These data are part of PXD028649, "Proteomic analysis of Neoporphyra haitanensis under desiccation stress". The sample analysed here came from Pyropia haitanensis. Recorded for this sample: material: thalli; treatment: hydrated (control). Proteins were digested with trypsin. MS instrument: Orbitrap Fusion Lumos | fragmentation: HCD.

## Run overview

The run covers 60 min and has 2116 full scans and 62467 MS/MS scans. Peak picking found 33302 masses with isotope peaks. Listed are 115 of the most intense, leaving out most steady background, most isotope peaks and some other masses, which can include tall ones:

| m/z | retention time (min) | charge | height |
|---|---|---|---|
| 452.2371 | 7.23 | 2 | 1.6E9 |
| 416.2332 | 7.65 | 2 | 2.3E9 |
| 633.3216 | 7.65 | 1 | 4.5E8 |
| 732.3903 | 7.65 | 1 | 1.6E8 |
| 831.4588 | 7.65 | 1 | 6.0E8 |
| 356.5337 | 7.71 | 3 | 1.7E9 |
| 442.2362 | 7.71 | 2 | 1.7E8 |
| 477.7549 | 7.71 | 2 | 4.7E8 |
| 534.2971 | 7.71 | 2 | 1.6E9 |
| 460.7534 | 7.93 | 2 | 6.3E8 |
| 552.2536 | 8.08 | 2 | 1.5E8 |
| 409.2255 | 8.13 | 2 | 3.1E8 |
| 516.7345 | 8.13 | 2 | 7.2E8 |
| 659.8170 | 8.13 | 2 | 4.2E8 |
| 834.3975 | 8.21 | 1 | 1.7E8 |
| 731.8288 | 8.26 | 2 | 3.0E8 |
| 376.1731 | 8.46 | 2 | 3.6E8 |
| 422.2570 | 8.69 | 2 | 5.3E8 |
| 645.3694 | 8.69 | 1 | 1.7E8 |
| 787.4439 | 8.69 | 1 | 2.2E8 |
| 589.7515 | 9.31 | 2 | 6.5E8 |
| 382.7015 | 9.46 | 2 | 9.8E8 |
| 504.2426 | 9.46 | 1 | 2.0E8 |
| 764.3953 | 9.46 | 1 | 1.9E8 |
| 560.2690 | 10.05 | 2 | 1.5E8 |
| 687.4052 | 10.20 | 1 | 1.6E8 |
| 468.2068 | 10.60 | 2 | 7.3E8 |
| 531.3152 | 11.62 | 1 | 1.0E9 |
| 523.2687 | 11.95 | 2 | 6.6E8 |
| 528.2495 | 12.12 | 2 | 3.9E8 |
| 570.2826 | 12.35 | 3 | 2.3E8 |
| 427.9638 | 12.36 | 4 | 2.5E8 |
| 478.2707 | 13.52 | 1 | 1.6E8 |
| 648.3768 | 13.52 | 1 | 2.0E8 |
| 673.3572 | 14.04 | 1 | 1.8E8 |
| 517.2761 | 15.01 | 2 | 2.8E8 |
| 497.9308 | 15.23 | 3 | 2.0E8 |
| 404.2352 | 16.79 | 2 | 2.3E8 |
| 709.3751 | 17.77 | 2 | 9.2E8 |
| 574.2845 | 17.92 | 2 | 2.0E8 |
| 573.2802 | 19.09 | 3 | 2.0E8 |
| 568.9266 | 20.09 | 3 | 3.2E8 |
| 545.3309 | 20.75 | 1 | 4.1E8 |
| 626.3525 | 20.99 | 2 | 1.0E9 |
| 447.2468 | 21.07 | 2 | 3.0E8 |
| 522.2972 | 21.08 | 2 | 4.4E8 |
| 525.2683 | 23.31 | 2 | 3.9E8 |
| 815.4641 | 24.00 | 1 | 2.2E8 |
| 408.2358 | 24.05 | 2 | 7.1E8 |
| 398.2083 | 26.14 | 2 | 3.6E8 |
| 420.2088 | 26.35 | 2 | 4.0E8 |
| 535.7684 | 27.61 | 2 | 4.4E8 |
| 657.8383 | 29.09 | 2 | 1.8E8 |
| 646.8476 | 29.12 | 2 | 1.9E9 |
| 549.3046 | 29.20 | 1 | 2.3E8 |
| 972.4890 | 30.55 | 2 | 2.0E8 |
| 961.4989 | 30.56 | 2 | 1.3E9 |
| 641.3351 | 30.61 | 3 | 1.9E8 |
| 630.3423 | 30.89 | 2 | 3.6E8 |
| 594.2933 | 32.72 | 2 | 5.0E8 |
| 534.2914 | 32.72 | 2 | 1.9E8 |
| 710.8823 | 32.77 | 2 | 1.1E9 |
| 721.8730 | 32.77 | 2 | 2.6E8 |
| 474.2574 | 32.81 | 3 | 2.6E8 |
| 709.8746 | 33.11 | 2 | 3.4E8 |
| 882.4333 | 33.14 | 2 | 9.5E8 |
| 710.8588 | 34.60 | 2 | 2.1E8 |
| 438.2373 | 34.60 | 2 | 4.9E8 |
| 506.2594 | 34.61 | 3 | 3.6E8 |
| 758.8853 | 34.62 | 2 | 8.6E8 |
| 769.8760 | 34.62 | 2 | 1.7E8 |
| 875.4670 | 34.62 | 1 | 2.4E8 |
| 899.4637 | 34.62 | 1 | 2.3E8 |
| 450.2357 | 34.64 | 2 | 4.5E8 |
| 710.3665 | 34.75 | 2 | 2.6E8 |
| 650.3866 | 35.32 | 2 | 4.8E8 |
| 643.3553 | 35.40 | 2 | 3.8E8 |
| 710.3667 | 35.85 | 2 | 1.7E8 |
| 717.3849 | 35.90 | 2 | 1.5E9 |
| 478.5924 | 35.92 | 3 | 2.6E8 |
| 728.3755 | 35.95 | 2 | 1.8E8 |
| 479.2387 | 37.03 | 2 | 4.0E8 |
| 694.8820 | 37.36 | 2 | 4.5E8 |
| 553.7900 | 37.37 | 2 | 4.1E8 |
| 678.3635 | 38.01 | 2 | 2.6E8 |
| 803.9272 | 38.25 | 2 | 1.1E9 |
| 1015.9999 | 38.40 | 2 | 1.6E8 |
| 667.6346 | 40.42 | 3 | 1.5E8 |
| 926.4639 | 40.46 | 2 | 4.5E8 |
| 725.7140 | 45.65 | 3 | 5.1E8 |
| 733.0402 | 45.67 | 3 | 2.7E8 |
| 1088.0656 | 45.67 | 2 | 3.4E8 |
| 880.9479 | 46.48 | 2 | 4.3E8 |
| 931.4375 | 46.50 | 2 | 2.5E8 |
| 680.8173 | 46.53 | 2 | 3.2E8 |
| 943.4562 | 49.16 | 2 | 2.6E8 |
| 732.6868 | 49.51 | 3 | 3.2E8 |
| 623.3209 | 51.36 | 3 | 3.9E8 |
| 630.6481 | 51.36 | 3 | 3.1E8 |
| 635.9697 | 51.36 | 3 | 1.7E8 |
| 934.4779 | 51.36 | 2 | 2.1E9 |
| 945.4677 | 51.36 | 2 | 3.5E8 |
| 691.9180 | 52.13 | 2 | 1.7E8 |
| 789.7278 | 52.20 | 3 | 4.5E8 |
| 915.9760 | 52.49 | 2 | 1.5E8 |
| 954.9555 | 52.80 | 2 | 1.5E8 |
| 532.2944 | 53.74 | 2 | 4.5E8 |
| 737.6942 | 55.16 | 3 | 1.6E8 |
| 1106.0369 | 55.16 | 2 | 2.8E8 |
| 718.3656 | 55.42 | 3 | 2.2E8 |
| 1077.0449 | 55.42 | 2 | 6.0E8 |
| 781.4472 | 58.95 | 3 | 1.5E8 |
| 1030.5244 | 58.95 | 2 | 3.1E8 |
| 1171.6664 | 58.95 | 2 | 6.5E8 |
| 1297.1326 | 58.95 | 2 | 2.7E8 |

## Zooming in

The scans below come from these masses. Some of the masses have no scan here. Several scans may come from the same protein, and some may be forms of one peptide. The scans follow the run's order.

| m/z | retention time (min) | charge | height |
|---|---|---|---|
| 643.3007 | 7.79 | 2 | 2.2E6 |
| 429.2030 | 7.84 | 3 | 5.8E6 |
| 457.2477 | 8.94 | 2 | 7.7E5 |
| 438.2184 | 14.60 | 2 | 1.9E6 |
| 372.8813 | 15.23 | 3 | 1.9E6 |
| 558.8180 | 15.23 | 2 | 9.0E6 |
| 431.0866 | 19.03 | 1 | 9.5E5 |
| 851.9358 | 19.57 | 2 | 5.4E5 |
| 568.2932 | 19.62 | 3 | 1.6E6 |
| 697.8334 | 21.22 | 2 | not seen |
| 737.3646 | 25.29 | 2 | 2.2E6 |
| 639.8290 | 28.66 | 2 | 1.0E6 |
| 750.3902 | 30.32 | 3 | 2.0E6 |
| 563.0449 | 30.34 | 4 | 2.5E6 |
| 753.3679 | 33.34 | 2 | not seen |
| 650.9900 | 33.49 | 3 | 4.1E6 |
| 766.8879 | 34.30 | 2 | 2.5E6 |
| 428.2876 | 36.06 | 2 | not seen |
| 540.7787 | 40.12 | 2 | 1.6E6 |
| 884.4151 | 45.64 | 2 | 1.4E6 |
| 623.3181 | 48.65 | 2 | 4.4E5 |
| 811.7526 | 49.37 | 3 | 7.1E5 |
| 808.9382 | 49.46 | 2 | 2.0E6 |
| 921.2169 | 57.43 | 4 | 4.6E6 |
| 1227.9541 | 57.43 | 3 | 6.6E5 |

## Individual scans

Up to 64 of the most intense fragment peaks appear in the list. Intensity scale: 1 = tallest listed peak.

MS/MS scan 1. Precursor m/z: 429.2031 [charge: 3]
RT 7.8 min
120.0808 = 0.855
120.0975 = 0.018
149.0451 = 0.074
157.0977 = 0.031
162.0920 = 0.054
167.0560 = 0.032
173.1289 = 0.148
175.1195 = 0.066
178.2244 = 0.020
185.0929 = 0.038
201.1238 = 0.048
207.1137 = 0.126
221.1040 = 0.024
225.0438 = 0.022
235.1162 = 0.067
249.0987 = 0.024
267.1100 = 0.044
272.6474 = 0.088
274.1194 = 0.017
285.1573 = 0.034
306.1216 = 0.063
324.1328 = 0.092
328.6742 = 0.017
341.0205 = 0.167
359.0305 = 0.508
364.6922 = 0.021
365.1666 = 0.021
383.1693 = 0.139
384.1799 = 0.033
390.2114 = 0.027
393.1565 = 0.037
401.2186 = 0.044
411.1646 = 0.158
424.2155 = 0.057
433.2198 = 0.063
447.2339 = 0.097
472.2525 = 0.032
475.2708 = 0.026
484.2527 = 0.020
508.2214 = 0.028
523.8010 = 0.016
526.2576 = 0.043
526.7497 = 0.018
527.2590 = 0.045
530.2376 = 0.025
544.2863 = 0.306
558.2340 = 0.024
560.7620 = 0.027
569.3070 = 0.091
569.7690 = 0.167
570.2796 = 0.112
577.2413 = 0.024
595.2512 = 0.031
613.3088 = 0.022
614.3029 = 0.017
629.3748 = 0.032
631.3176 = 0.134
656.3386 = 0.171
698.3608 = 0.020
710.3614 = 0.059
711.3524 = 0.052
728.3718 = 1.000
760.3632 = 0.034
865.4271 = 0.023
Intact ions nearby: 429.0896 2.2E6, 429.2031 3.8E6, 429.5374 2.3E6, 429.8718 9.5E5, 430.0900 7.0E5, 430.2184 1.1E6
Fragment matches: 120.0808: immonium F, 157.0977: int PS-CO, 175.1195: y1, 185.0929: int PS, 207.1137: a2, 249.0987: int EH-H2O, 267.1100: int EH, 272.6474: y6 2+, 274.1194: b3-H2O, 306.1216: int GEH-H2O, 324.1328: int GEH, 364.6922: y8 2+, 390.2114: y4, 411.1646: int SGEH, 424.2155: y9-H2O 2+, 433.2198: y9 2+, 447.2339: y5, 526.2576: y11 2+, 527.2590: y6-NH3, 530.2376: a5, 544.2863: y6, 558.2340: b5, 560.7620: y12-H2O 2+, 569.7690: y12 2+, 613.3088: y7-H2O, 631.3176: y7, 710.3614: y8-H2O, 711.3524: y8-NH3, 728.3718: y8, 865.4271: y9
Proposed peptide: FSGEHPSPGGSAR (almost certain)
Source protein: Uncharacterized protein (I4F81_005438, A0ACC3BYT9, Pyropia yezoensis)

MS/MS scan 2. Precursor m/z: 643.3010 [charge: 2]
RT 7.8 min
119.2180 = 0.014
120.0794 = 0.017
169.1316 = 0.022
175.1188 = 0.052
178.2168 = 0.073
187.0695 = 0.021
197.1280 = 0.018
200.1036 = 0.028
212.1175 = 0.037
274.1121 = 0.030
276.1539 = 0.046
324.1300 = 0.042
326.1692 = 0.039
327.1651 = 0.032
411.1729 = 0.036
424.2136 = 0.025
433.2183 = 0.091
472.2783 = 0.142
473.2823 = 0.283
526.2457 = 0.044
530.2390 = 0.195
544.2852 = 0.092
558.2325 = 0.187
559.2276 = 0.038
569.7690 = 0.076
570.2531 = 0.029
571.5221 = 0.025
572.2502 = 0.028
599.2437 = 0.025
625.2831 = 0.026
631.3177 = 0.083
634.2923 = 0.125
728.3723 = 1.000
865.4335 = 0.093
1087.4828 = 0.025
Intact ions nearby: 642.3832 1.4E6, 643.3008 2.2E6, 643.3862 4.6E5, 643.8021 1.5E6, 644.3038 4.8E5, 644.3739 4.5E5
The same neutral mass as scan 1, at another charge and at about the same time. Recurring here: scan 1's y1, y6, y7, y8, y9, y9 2+, y11 2+ and y12 2+.
Fragment matches: 120.0794: immonium F, 175.1188: y1, 324.1300: int GEH, 424.2136: y9-H2O 2+, 433.2183: y9 2+, 526.2457: y11 2+, 530.2390: a5, 544.2852: y6, 558.2325: b5, 569.7690: y12 2+, 631.3177: y7, 634.2923: prec-H2O 2+, 728.3723: y8, 865.4335: y9
Proposed peptide: FSGEHPSPGGSAR (almost certain)
Source protein: Uncharacterized protein (I4F81_005438, A0ACC3BYT9, Pyropia yezoensis)

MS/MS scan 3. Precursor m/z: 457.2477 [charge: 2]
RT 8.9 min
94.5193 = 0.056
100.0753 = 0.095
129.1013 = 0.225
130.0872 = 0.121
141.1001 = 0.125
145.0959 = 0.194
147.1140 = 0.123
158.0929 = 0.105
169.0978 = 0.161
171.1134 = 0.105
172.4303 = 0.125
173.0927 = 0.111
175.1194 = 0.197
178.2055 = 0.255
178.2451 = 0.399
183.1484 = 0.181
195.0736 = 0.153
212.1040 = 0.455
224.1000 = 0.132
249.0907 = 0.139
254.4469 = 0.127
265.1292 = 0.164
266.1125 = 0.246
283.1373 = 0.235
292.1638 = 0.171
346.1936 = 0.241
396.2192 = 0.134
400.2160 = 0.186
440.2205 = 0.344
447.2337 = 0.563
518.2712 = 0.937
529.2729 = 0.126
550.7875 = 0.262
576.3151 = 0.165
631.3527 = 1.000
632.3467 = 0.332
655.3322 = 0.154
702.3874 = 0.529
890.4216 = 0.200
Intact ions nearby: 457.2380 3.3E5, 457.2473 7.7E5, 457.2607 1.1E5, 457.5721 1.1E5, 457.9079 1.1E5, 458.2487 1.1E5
Fragment matches: 145.0959: int AT-CO, 158.0929: y1-NH3, 169.0978: int PA, 173.0927: int AT, 175.1194: y1, 195.0736: b2-NH3, 212.1040: b2, 265.1292: b3-H2O, 266.1125: b3-NH3, 283.1373: b3, 396.2192: b4, 447.2337: y5, 518.2712: y6, 631.3527: y7, 702.3874: y8
Proposed peptide: NPALATGGGR (almost certain)
Source protein: Uncharacterized protein (I4F81_007210, A0ACC3C4I3, Pyropia yezoensis)

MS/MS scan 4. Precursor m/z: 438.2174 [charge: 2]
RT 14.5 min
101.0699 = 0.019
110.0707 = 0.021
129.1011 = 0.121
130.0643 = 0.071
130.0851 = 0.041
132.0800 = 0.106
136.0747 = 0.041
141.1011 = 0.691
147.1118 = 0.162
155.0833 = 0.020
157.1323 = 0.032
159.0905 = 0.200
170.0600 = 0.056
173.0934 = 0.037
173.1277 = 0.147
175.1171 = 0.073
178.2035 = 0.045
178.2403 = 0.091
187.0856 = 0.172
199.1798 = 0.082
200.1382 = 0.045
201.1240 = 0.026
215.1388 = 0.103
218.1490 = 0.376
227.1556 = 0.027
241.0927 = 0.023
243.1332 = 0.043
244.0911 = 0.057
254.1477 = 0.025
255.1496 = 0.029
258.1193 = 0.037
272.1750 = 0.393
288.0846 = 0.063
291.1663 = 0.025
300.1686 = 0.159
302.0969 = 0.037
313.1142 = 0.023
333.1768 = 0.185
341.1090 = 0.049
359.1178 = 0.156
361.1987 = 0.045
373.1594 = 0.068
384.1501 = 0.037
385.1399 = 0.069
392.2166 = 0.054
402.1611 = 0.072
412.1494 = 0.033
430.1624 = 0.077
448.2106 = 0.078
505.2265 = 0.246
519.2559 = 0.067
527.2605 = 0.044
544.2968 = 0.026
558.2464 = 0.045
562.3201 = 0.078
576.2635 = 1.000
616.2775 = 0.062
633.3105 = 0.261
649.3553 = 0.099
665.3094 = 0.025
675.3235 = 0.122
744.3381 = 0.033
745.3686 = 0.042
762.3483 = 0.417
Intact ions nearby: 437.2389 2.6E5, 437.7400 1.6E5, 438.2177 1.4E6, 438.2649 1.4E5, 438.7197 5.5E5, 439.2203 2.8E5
Fragment matches: 129.1011: y1-H2O, 130.0851: y1-NH3, 147.1118: y1, 159.0905: immonium W, 200.1382: y2-H2O, 201.1240: y2-NH3, 218.1490: y2, 244.0911: int AGD, 272.1750: a2, 288.0846: int GDD, 300.1686: b2, 302.0969: int DDA, 333.1768: y3, 359.1178: int AGDD, 373.1594: y7-NH3 2+, 448.2106: y4, 505.2265: y5, 558.2464: y6-H2O, 576.2635: y6, 744.3381: y7-H2O, 762.3483: y7
Proposed peptide: LWAGDDAK (almost certain)
Source protein: Uncharacterized protein (I4F81_005438, A0ACC3BYT9, Pyropia yezoensis)

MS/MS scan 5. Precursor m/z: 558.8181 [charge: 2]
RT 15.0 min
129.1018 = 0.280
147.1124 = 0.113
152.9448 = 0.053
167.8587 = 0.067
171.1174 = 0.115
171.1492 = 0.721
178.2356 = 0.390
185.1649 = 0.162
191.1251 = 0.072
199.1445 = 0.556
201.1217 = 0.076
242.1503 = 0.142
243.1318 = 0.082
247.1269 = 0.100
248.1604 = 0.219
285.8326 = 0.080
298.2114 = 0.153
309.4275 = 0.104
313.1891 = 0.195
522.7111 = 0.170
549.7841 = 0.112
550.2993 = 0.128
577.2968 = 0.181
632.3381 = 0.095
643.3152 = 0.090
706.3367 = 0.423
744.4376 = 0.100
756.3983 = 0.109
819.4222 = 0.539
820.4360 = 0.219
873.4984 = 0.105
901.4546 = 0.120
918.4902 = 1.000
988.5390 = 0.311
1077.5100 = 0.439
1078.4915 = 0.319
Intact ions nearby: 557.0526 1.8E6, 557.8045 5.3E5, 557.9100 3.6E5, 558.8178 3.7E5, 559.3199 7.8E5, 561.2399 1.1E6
Fragment matches: 129.1018: y1-H2O, 147.1124: y1, 248.1604: y2, 550.2993: prec-NH3 2+, 643.3152: b6, 756.3983: b7, 873.4984: y8, 988.5390: y9
Proposed peptide: KDEAQALLTK (highly likely)
Source protein: Uncharacterized protein (I4F81_005438, A0ACC3BYT9, Pyropia yezoensis)

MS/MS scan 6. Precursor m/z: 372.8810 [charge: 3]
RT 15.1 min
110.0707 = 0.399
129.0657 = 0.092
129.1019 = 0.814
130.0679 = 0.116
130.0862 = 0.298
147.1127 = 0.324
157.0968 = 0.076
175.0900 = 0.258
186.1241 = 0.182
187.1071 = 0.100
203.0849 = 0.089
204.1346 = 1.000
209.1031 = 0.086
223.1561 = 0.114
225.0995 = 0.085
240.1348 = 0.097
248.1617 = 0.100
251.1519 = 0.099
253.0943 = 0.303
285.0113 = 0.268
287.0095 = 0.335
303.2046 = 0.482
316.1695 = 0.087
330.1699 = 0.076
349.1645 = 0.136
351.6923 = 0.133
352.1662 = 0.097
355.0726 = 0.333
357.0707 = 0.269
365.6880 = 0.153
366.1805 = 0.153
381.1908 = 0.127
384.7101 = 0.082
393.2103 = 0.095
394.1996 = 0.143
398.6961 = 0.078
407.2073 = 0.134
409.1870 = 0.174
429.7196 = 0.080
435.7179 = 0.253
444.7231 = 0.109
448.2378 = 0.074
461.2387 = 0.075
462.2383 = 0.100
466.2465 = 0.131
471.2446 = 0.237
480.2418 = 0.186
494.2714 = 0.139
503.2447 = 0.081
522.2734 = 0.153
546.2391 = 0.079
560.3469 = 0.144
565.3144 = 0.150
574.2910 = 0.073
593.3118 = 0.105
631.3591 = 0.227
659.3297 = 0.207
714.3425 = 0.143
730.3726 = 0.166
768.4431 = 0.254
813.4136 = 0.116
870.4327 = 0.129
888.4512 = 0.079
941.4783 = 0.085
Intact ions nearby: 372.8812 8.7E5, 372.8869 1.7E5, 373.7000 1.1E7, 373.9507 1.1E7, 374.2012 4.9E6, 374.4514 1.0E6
Fragment matches: 129.1019: y1-H2O, 130.0862: y1-NH3, 147.1127: y1, 248.1617: y2
Proposed peptide: KDEAQALLTK (about even)
Source protein: Uncharacterized protein (I4F81_005438, A0ACC3BYT9, Pyropia yezoensis), if the peptide is right

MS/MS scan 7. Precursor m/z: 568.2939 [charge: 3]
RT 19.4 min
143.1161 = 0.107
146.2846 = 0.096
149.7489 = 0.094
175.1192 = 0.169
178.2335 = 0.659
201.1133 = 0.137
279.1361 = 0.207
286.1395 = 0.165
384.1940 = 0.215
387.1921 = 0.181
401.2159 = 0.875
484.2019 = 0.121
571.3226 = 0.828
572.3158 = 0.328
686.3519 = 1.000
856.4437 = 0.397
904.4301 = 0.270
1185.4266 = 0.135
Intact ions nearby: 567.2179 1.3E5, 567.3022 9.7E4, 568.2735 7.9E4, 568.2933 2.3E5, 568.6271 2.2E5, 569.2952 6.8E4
Fragment matches: 175.1192: y1, 201.1133: y3 2+, 279.1361: b5-NH3 2+, 286.1395: int GLD, 384.1940: y3-NH3, 387.1921: int TGLD, 401.2159: y3, 571.3226: y5, 686.3519: y6, 856.4437: y8, 904.4301: b9
Proposed peptide: TKNETATTGLDGLPER (highly likely)
Source protein: Uncharacterized protein (I4F81_005438, A0ACC3BYT9, Pyropia yezoensis)

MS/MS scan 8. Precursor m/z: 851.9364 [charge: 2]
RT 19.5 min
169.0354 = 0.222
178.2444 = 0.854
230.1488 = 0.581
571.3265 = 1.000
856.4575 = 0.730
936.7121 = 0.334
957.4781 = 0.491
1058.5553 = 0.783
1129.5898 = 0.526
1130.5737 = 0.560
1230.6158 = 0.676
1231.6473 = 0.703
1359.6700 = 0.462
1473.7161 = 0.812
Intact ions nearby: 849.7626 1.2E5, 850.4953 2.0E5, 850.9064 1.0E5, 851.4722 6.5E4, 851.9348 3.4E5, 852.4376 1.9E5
Fragment matches: 230.1488: b2, 571.3265: y5, 856.4575: y8, 1058.5553: y10, 1129.5898: y11, 1230.6158: y12, 1359.6700: y13, 1473.7161: y14
Proposed peptide: TKNETATTGLDGLPER (highly likely)
Source protein: Uncharacterized protein (I4F81_005438, A0ACC3BYT9, Pyropia yezoensis)

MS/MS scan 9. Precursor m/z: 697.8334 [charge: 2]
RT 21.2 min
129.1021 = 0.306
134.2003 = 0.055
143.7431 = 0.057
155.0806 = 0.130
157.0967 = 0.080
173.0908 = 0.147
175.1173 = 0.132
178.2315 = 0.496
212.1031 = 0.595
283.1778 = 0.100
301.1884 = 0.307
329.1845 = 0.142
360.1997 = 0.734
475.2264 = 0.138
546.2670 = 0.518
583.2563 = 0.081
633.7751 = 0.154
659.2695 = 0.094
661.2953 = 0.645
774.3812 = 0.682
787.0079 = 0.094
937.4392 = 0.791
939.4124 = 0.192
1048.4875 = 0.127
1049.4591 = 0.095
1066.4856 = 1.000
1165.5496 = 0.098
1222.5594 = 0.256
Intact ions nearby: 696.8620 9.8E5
Fragment matches: 129.1021: int GV-CO, 155.0806: b2-H2O, 157.0967: int GV, 173.0908: b2, 175.1173: y1, 212.1031: b3-H2O, 301.1884: a4, 329.1845: b4, 360.1997: y3, 475.2264: y4, 546.2670: y5, 661.2953: y6, 774.3812: y7, 937.4392: y8, 1048.4875: y9-H2O, 1049.4591: y9-NH3, 1066.4856: y9, 1165.5496: y10, 1222.5594: y11
Proposed peptide: ATGVEYIDADGQR (almost certain)
Source protein: Choline dehydrogenase (A0A515J4I8, Pyropia yezoensis)

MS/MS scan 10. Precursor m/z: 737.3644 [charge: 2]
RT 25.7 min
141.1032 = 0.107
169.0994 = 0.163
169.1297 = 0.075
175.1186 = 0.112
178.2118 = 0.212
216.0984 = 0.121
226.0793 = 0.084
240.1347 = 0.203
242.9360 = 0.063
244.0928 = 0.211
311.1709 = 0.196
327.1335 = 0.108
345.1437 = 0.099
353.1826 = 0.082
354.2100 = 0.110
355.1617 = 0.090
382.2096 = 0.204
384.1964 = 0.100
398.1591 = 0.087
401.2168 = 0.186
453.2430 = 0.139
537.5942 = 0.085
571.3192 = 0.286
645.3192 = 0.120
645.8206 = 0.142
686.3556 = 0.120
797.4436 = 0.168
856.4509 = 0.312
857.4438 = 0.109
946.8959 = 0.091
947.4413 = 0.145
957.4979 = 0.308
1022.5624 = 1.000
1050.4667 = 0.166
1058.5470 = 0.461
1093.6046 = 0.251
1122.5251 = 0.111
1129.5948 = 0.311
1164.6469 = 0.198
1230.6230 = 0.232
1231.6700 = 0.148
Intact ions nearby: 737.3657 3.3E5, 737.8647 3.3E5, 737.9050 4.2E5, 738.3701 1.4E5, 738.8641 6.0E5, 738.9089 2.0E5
Relative to scan 8, this peptide measures about 229.14 Da lighter. The peaks in common include that scan's y5, y8, y10, y11 and y12.
Fragment matches: 175.1186: y1, 216.0984: a2, 226.0793: b2-H2O, 244.0928: b2, 327.1335: b3-H2O, 345.1437: b3, 401.2168: y3, 571.3192: y5, 856.4509: y8, 957.4979: y9, 1058.5470: y10, 1129.5948: y11, 1230.6230: y12
Proposed peptide: NETATTGLDGLPER (almost certain)
Source protein: Uncharacterized protein (I4F81_005438, A0ACC3BYT9, Pyropia yezoensis)

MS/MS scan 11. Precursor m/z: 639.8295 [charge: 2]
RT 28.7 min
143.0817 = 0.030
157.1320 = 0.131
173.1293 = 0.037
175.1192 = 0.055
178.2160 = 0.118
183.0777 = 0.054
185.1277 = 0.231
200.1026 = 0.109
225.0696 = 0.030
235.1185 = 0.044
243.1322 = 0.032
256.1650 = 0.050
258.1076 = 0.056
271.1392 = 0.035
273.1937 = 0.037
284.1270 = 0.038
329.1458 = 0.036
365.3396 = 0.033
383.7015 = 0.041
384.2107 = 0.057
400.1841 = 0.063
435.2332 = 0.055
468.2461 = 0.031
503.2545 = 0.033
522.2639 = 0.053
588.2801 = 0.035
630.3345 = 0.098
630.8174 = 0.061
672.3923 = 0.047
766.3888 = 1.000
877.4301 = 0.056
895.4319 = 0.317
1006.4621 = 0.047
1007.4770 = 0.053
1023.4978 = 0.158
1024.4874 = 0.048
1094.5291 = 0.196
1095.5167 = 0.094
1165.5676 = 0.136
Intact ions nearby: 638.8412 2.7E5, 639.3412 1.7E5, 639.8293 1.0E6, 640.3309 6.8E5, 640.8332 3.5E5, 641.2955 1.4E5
Fragment matches: 143.0817: int AA, 157.1320: a2, 175.1192: y1, 185.1277: b2, 200.1026: int AQ, 256.1650: b3, 258.1076: int QE, 271.1392: int AAQ, 329.1458: int AQE, 383.7015: y6 2+, 400.1841: int AAQE, 435.2332: y3, 522.2639: y4, 630.8174: prec-H2O 2+, 766.3888: y6, 877.4301: y7-H2O, 895.4319: y7, 1006.4621: y8-NH3, 1023.4978: y8, 1094.5291: y9, 1165.5676: y10
Proposed peptide: IAAQEPFSPYR (almost certain)
Source protein: Choline dehydrogenase (A0A515J4I8, Pyropia yezoensis)

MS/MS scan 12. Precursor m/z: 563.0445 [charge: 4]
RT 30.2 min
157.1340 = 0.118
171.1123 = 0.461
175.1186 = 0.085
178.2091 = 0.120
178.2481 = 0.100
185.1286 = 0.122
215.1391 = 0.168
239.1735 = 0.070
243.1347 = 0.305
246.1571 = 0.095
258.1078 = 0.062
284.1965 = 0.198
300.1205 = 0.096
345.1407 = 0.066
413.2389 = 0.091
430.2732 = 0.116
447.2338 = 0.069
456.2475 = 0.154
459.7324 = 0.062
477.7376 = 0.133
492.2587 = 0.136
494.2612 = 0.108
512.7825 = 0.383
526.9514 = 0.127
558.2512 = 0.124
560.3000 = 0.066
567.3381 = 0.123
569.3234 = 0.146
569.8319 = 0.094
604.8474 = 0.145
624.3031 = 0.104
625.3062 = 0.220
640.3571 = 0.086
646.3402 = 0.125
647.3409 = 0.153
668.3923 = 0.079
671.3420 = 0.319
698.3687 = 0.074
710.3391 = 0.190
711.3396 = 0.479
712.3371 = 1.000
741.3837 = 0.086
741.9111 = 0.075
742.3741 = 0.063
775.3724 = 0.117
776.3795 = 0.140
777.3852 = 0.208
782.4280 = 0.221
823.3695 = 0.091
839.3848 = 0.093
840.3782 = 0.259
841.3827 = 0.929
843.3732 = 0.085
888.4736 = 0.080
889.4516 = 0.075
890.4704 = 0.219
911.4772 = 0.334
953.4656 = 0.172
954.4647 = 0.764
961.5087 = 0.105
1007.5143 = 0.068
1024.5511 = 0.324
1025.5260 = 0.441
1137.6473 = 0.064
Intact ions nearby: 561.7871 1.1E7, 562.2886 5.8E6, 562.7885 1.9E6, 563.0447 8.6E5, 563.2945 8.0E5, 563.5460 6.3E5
Fragment matches: 171.1123: b2, 175.1186: y1, 246.1571: y2, 258.1078: int DAA, 300.1205: int PSD, 345.1407: int ENT, 430.2732: y4, 447.2338: y8-H2O 2+, 512.7825: y9 2+, 526.9514: y15 3+, 567.3381: y5, 569.3234: y10 2+, 604.8474: y11 2+, 640.3571: y12 2+, 668.3923: y6, 671.3420: b7, 741.3837: y14 2+, 782.4280: y7, 911.4772: y8, 1007.5143: y9-NH3, 1024.5511: y9, 1137.6473: y10
Proposed peptide: IGKEDGAPSDAAILENTHALAR (almost certain)
Source protein: Uncharacterized protein (I4F81_005438, A0ACC3BYT9, Pyropia yezoensis)
Likely interfering peptide: VALESMVM(ox)AR (2+, m/z 561.79): 284.1965: b3, 413.2389: b4, 492.2587: y4, 710.3391: y6

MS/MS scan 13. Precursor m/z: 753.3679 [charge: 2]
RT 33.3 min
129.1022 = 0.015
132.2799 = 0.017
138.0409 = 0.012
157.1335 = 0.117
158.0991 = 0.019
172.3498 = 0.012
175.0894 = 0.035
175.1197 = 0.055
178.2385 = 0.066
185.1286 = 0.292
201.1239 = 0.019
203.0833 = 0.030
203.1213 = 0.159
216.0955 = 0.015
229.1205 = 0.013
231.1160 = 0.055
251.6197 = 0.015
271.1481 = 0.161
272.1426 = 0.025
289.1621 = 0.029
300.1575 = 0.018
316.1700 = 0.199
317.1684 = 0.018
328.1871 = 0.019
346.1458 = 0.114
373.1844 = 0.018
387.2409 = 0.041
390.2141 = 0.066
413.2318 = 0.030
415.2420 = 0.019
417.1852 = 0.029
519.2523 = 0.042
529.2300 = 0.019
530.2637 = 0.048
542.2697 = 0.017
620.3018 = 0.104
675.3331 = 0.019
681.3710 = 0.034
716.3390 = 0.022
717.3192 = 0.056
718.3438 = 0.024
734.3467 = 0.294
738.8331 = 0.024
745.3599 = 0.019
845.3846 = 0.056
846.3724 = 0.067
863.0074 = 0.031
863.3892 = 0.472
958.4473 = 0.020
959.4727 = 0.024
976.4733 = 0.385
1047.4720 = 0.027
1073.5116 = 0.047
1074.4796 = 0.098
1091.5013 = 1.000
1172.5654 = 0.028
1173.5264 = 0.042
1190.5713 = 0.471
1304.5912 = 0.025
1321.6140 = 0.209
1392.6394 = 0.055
Fragment matches: 157.1335: a2, 175.1197: y1, 185.1286: b2, 201.1239: int DL-CO, 203.1213: int MV-CO, 229.1205: int DL, 231.1160: int MV, 289.1621: y2, 316.1700: b3, 328.1871: int VDL, 346.1458: int MVD, 373.1844: y3-NH3, 387.2409: a4, 390.2141: y3, 415.2420: b4, 417.1852: int AMVD, 519.2523: y4, 530.2637: b5, 620.3018: y5, 716.3390: y6-H2O, 717.3192: y6-NH3, 734.3467: y6, 845.3846: y7-H2O, 846.3724: y7-NH3, 863.3892: y7, 976.4733: y8, 1074.4796: y9-NH3, 1091.5013: y9, 1172.5654: y10-H2O, 1190.5713: y10, 1304.5912: y11-NH3, 1321.6140: y11, 1392.6394: y12
Proposed peptide: LAMVDLENTETNR (almost certain)
Source protein: Uncharacterized protein (I4F81_005438, A0ACC3BYT9, Pyropia yezoensis)

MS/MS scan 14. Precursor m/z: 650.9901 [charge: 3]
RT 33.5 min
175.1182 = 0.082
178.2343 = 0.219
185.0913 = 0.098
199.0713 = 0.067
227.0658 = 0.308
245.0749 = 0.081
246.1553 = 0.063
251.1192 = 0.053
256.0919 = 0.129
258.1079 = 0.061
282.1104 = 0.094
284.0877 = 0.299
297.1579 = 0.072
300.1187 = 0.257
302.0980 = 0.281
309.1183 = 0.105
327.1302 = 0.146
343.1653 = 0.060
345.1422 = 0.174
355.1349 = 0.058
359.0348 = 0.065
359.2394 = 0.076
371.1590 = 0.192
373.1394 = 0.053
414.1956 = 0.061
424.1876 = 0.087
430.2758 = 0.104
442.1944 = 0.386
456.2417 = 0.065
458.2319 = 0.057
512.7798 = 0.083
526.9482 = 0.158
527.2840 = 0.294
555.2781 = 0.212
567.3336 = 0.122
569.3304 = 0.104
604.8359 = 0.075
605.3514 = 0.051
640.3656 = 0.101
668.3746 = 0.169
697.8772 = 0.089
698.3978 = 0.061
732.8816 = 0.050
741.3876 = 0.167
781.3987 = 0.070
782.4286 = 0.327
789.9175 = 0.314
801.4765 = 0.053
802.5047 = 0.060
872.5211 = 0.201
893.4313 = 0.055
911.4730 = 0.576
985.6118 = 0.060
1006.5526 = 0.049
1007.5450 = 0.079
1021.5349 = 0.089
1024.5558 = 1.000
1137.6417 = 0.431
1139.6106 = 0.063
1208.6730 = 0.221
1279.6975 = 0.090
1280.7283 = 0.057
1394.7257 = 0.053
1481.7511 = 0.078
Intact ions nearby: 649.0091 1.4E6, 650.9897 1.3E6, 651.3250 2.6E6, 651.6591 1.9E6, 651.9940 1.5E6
Compared with scan 12, the neutral mass is about 298.20 Da lighter. The peaks in common include that scan's y8, y9, y9 2+, y10, y10 2+, y11 2+, y12 2+ and y14 2+. Moved by the same mass: that scan's b7 to 373.1394 (b4 here).
Fragment matches: 175.1182: y1, 185.0913: int PS, 227.0658: b2-H2O, 245.0749: b2, 246.1553: y2, 258.1079: int DAA, 282.1104: int PSD-H2O, 284.0877: b3-H2O, 300.1187: int PSD, 302.0980: b3, 345.1422: a4, 359.2394: y3, 373.1394: b4, 430.2758: y4, 442.1944: int PSDAA, 456.2417: y8 2+, 512.7798: y9 2+, 555.2781: int PSDAAI, 567.3336: y5, 569.3304: y10 2+, 604.8359: y11 2+, 640.3656: y12 2+, 668.3746: y6, 697.8772: y13 2+, 732.8816: y14-NH3 2+, 741.3876: y14 2+, 781.3987: y15-NH3 2+, 782.4286: y7, 789.9175: y15 2+, 911.4730: y8, 1006.5526: y9-H2O, 1007.5450: y9-NH3, 1024.5558: y9, 1137.6417: y10, 1208.6730: y11, 1279.6975: y12, 1394.7257: y13, 1481.7511: y14
Proposed peptide: EDGAPSDAAILENTHALAR (almost certain)
Source protein: Uncharacterized protein (I4F81_005438, A0ACC3BYT9, Pyropia yezoensis)

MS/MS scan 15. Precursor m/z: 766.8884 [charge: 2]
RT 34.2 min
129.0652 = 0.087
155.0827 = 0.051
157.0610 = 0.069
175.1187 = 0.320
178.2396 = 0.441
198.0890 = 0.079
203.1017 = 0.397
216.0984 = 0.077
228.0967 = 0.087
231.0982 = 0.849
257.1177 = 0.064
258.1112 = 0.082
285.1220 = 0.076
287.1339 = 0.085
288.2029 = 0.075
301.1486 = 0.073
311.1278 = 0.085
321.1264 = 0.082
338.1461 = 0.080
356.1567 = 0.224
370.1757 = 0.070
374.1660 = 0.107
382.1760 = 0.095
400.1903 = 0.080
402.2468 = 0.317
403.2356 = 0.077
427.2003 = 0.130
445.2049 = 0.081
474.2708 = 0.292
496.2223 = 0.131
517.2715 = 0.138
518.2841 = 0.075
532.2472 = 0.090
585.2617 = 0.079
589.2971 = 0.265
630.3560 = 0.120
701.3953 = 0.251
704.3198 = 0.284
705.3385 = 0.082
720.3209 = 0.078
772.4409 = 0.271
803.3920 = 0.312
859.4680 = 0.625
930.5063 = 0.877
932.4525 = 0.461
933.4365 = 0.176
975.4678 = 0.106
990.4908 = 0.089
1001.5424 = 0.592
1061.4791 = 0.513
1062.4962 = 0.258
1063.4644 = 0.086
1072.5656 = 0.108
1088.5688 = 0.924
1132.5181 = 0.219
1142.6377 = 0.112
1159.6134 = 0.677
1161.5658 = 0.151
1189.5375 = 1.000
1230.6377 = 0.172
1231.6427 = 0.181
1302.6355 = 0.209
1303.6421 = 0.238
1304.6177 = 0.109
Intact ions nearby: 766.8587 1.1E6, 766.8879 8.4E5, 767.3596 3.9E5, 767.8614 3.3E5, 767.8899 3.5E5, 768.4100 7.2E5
Fragment matches: 129.0652: b2, 175.1187: y1, 198.0890: b3-H2O, 216.0984: b3, 285.1220: b4-H2O, 288.2029: y2, 301.1486: int AASA, 356.1567: b5-H2O, 374.1660: b5, 402.2468: y3, 427.2003: b6-H2O, 445.2049: b6, 517.2715: y4, 585.2617: b8-H2O, 630.3560: y5, 701.3953: y6, 772.4409: y7, 859.4680: y8, 930.5063: y9, 1001.5424: y10, 1088.5688: y11, 1159.6134: y12, 1230.6377: y13, 1231.6427: y13 M+1
Proposed peptide: GASSAASAASAAIDNIR (almost certain)
Source protein: Uncharacterized protein (I4F81_005580, A0ACC3BZ38, Pyropia yezoensis)
Likely interfering peptide: TEIGAEEVDDALDR (2+, m/z 766.86): 231.0982: b2, 474.2708: y4, 589.2971: y5, 704.3198: y6, 803.3920: y7, 1061.4791: y9, 1132.5181: y10, 1189.5375: y11

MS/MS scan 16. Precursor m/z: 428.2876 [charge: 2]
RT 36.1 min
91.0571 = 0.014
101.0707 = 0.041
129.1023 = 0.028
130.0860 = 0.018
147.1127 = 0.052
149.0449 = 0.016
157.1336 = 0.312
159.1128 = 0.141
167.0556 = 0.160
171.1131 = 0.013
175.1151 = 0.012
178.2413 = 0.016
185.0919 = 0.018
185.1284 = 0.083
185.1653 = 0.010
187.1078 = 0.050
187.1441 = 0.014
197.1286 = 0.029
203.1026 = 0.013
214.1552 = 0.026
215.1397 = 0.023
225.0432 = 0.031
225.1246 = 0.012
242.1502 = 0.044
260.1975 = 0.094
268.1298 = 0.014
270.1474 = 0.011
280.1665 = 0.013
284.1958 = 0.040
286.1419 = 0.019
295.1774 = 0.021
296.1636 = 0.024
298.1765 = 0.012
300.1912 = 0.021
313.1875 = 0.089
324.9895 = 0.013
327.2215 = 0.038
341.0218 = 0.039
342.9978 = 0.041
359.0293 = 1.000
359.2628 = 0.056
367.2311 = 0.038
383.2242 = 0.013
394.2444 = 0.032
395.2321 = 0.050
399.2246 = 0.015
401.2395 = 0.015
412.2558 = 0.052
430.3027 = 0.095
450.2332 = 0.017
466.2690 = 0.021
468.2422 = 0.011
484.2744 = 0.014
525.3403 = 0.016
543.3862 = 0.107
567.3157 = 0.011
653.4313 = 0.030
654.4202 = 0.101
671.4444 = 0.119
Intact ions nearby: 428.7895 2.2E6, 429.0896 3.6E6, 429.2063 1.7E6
Fragment matches: 101.0707: immonium Q, 129.1023: y1-H2O, 130.0860: y1-NH3, 147.1127: y1, 157.1336: a2, 185.1284: b2, 260.1975: y2, 284.1958: int IAV, 295.1774: b3-H2O, 296.1636: b3-NH3, 313.1875: b3, 359.2628: y3, 412.2558: int QIAV, 430.3027: y4, 543.3862: y5, 654.4202: y6-NH3, 671.4444: y6
Proposed peptide: ALQIAVLK (almost certain)
Source protein: Uncharacterized protein (I4F81_005438, A0ACC3BYT9, Pyropia yezoensis)

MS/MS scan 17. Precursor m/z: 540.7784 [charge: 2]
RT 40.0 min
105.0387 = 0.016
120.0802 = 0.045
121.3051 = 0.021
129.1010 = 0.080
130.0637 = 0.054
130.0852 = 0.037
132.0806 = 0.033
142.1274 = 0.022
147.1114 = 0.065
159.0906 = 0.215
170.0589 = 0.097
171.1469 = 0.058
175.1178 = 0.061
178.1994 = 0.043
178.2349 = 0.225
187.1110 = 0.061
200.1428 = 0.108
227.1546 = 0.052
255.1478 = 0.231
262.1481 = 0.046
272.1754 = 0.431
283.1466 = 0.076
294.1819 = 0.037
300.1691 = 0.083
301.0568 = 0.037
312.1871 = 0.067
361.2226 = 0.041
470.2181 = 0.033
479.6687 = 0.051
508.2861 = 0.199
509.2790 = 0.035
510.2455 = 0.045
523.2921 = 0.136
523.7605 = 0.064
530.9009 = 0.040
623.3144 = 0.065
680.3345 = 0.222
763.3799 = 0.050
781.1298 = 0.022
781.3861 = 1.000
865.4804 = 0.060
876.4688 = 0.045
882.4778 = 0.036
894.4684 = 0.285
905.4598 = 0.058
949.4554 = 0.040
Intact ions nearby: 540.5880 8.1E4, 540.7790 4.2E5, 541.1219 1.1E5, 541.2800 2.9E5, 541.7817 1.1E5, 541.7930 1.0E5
Fragment matches: 120.0802: immonium F, 159.0906: immonium W, 175.1178: y1, 262.1481: y2, 272.1754: a2, 300.1691: b2, 361.2226: y3, 508.2861: y4, 623.3144: y5, 680.3345: y6, 763.3799: y7-H2O, 781.3861: y7, 876.4688: y8-H2O, 894.4684: y8
Proposed peptide: WLTGDFVSR (almost certain)
Source protein: Uncharacterized protein (I4F81_005580, A0ACC3BZ38, Pyropia yezoensis)

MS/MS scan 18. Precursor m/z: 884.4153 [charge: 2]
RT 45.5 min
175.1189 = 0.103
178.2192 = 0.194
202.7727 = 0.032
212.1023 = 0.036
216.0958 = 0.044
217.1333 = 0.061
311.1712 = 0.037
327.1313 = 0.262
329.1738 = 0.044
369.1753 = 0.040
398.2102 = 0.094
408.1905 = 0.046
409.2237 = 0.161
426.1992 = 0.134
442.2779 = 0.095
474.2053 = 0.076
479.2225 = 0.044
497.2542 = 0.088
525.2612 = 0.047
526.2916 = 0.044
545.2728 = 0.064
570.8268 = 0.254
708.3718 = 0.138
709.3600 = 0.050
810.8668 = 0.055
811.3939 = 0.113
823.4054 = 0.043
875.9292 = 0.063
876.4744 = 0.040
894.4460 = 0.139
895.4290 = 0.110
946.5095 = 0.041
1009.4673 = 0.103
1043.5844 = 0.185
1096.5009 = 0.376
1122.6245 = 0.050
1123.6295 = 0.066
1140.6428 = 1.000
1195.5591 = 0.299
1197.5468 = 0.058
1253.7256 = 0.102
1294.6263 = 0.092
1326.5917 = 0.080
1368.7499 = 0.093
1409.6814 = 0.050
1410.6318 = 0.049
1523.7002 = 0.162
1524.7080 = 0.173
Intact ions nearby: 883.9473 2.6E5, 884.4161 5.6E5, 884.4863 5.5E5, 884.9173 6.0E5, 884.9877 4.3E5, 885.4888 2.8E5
Fragment matches: 175.1189: y1, 217.1333: a2, 327.1313: int PGGD, 409.2237: y3, 426.1992: int PGGDV, 474.2053: b5, 708.3718: y6, 810.8668: y16 2+, 823.4054: y7, 894.4460: y8, 1009.4673: y9, 1096.5009: y10, 1195.5591: y11, 1294.6263: y12, 1409.6814: y13, 1523.7002: y15, 1524.7080: y15 M+1
Proposed peptide: FPGGDVVSDADLADYAR (almost certain)
Source protein: Choline dehydrogenase (A0A515J4I8, Pyropia yezoensis)

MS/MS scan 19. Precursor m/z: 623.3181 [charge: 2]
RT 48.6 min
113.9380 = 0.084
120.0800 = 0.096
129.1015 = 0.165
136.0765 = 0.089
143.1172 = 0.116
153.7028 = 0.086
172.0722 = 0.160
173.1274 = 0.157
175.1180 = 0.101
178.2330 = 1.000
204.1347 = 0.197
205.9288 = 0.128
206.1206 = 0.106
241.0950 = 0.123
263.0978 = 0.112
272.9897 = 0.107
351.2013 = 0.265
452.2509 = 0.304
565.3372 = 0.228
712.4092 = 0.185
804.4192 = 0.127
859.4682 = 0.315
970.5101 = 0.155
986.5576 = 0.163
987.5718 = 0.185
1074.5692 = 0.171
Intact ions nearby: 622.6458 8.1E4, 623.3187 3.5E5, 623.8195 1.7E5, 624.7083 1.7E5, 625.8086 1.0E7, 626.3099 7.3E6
Fragment matches: 120.0800: immonium F, 129.1015: y1-H2O, 172.0722: b2, 204.1347: y2, 241.0950: b3-H2O, 351.2013: y3, 452.2509: y4, 565.3372: y5, 712.4092: y6, 859.4682: y7, 970.5101: y8-NH3, 1074.5692: y9
Proposed peptide: NGSQFFITFGK (almost certain)
Source protein: Uncharacterized protein (I4F81_010742, A0ACC3CD97, Pyropia yezoensis)

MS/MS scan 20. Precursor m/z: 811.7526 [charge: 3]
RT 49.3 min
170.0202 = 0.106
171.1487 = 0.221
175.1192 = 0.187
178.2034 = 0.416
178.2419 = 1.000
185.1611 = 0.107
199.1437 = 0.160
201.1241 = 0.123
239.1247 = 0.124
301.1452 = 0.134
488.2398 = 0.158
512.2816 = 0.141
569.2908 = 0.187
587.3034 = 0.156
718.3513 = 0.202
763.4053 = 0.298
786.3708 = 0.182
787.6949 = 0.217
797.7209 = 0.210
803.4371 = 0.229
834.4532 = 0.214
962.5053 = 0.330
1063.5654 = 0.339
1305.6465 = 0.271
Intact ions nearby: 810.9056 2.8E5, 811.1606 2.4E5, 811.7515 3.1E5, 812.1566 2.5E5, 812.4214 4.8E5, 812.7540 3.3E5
Fragment matches: 171.1487: a2, 199.1437: b2, 488.2398: b5, 569.2908: b6-H2O, 587.3034: b6, 718.3513: b7, 763.4053: y7, 834.4532: y8, 962.5053: y10, 1063.5654: y11, 1305.6465: y14
Proposed peptide: VVDSSVMPTIVGGQTGAATMALAEK (highly likely)
Source protein: Choline dehydrogenase (A0A515J4I8, Pyropia yezoensis)

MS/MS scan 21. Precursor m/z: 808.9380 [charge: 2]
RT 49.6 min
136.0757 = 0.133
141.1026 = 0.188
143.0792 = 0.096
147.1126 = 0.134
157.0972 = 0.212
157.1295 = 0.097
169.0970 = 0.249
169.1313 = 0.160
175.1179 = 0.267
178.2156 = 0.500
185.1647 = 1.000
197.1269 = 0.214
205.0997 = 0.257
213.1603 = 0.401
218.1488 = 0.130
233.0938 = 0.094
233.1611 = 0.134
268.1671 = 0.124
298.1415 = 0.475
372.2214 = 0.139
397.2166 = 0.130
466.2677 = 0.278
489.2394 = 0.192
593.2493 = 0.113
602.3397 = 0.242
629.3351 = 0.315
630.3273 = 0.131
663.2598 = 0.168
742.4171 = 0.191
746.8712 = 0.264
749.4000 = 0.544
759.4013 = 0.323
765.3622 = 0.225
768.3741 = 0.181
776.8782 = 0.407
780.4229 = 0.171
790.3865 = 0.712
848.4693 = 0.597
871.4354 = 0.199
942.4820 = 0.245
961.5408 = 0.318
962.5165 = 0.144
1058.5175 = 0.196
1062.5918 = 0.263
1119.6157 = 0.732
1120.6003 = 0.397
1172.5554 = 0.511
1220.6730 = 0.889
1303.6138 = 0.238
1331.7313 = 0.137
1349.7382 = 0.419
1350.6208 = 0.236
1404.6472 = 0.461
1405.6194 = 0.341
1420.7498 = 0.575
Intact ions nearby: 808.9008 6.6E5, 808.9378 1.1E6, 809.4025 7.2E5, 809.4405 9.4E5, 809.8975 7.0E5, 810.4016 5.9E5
Fragment matches: no assignments
Proposed peptide: unidentified

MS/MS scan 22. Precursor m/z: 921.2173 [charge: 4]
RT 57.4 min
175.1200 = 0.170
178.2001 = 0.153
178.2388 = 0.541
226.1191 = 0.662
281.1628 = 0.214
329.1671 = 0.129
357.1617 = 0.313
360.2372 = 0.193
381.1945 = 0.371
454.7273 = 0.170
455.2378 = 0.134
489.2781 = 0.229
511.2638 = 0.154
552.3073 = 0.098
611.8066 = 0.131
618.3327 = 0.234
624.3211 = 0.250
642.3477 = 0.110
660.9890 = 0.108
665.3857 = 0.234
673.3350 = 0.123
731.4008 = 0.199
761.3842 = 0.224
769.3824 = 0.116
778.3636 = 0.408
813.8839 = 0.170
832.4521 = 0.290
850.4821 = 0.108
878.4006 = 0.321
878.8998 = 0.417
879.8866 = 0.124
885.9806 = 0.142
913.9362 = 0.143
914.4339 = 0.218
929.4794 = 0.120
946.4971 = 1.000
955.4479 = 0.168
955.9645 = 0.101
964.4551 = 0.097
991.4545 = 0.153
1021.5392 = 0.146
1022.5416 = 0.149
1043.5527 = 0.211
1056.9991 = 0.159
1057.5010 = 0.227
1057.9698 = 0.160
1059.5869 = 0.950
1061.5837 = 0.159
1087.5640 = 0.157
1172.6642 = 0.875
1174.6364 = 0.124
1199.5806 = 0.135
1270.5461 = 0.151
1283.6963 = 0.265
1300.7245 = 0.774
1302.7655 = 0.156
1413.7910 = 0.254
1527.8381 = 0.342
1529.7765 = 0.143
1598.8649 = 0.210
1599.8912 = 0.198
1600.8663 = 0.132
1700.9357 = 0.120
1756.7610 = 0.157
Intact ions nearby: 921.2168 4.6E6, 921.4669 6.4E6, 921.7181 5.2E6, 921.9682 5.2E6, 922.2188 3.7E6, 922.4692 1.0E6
Fragment matches: 175.1200: y1, 226.1191: int PGA, 357.1617: int PGAM, 360.2372: y3, 455.2378: int GIHF, 489.2781: y4, 618.3327: y5, 642.3477: y11-NH3 2+, 731.4008: y6, 832.4521: y7, 850.4821: y15 2+, 885.9806: y16 2+, 929.4794: y8-NH3, 946.4971: y8, 1043.5527: y19 2+, 1059.5869: y9, 1172.6642: y10, 1283.6963: y11-NH3, 1300.7245: y11, 1413.7910: y12, 1527.8381: y13, 1598.8649: y14
Proposed peptide: GVPGAMPGIHFLSGGMSDAEATANLQLLNTLEEGKR (highly likely)
Source protein: Uncharacterized protein (I4F81_005438, A0ACC3BYT9, Pyropia yezoensis)

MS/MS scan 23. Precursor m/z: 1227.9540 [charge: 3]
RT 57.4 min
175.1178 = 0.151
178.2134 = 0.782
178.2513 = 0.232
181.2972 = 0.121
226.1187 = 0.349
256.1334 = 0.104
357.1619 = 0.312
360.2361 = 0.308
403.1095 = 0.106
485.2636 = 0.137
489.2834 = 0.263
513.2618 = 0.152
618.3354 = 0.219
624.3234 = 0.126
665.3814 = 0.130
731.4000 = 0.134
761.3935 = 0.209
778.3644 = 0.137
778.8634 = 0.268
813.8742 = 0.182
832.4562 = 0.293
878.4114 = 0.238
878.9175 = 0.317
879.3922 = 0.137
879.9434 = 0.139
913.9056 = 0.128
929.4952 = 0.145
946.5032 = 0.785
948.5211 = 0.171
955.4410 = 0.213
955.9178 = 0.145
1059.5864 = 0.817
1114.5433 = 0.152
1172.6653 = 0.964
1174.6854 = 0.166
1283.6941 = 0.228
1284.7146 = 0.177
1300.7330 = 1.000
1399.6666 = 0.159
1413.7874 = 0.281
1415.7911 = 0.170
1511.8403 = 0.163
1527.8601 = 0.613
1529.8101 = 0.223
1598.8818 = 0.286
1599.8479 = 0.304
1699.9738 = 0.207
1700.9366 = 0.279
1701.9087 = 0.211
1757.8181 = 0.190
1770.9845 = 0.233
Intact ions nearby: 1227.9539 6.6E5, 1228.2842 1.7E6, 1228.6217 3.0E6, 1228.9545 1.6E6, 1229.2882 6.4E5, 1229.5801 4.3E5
Same neutral mass as scan 22, at another charge and at about the same time. Recurring here: that scan's y7, y8, y9, y10, y11, y12, y13 and y14.
Fragment matches: 175.1178: y1, 226.1187: int PGA, 357.1619: int PGAM, 360.2361: y3, 489.2834: y4, 665.3814: int PGIHFL, 731.4000: y6, 832.4562: y7, 946.5032: y8, 1059.5864: y9, 1172.6653: y10, 1283.6941: y11-NH3, 1300.7330: y11, 1413.7874: y12, 1527.8601: y13, 1598.8818: y14, 1770.9845: y16
Proposed peptide: GVPGAMPGIHFLSGGMSDAEATANLQLLNTLEEGKR (highly likely)
Source protein: Uncharacterized protein (I4F81_005438, A0ACC3BYT9, Pyropia yezoensis)

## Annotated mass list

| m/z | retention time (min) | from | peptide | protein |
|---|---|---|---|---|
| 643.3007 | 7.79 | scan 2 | FSGEHPSPGGSAR | Uncharacterized protein (A0ACC3BYT9) |
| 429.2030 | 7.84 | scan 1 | FSGEHPSPGGSAR | Uncharacterized protein (A0ACC3BYT9) |
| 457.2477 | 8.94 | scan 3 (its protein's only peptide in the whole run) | NPALATGGGR | Uncharacterized protein (A0ACC3C4I3) (rests on one peptide) |
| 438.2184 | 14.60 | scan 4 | LWAGDDAK | Uncharacterized protein (A0ACC3BYT9) |
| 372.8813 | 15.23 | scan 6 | KDEAQALLTK (uncertain) | Uncharacterized protein (A0ACC3BYT9), if the peptide is right |
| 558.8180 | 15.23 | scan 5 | KDEAQALLTK | Uncharacterized protein (A0ACC3BYT9) |
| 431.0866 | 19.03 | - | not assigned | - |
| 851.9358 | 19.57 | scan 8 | TKNETATTGLDGLPER | Uncharacterized protein (A0ACC3BYT9) |
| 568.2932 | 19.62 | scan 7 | TKNETATTGLDGLPER | Uncharacterized protein (A0ACC3BYT9) |
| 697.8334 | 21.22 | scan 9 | ATGVEYIDADGQR | Choline dehydrogenase (A0A515J4I8) |
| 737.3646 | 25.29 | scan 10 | NETATTGLDGLPER | Uncharacterized protein (A0ACC3BYT9) |
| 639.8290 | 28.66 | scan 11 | IAAQEPFSPYR | Choline dehydrogenase (A0A515J4I8) |
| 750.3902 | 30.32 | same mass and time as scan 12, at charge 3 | IGKEDGAPSDAAILENTHALAR | Uncharacterized protein (A0ACC3BYT9) |
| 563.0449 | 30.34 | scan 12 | IGKEDGAPSDAAILENTHALAR | Uncharacterized protein (A0ACC3BYT9) |
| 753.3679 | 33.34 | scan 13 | LAMVDLENTETNR | Uncharacterized protein (A0ACC3BYT9) |
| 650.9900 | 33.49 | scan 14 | EDGAPSDAAILENTHALAR | Uncharacterized protein (A0ACC3BYT9) |
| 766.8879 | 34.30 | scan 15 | GASSAASAASAAIDNIR | Uncharacterized protein (A0ACC3BZ38) |
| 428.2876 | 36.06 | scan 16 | ALQIAVLK | Uncharacterized protein (A0ACC3BYT9) |
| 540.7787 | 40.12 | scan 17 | WLTGDFVSR | Uncharacterized protein (A0ACC3BZ38) |
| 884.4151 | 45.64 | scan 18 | FPGGDVVSDADLADYAR | Choline dehydrogenase (A0A515J4I8) |
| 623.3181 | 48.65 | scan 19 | NGSQFFITFGK | Uncharacterized protein (A0ACC3CD97) |
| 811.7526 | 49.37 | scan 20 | VVDSSVMPTIVGGQTGAATMALAEK | Choline dehydrogenase (A0A515J4I8) |
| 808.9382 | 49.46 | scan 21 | not assigned | - |
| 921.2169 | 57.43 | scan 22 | GVPGAMPGIHFLSGGMSDAEATANLQLLNTLEEGKR | Uncharacterized protein (A0ACC3BYT9) |
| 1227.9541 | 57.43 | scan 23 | GVPGAMPGIHFLSGGMSDAEATANLQLLNTLEEGKR | Uncharacterized protein (A0ACC3BYT9) |

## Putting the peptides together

- Scans 1, 2, 4, 5, 7, 8, 10, 12, 13, 14, 16, 22 and 23: 10 peptides of Uncharacterized protein (I4F81_005438, A0ACC3BYT9, Pyropia yezoensis). These scans cover residues 94-106, 168-183, 203-224, 311-346, 358-383 and 396-408 of its 416 residues. Scan 6 may belong here too.
- Scans 9, 11, 18 and 20: 4 peptides of Choline dehydrogenase (A0A515J4I8, Pyropia yezoensis). These scans cover residues 341-353, 567-577, 582-598 and 631-655 of its 679 residues.
- Scans 15 and 17: 2 peptides of Uncharacterized protein (I4F81_005580, A0ACC3BZ38, Pyropia yezoensis). These scans cover residues 213-221 and 234-250 of its 716 residues.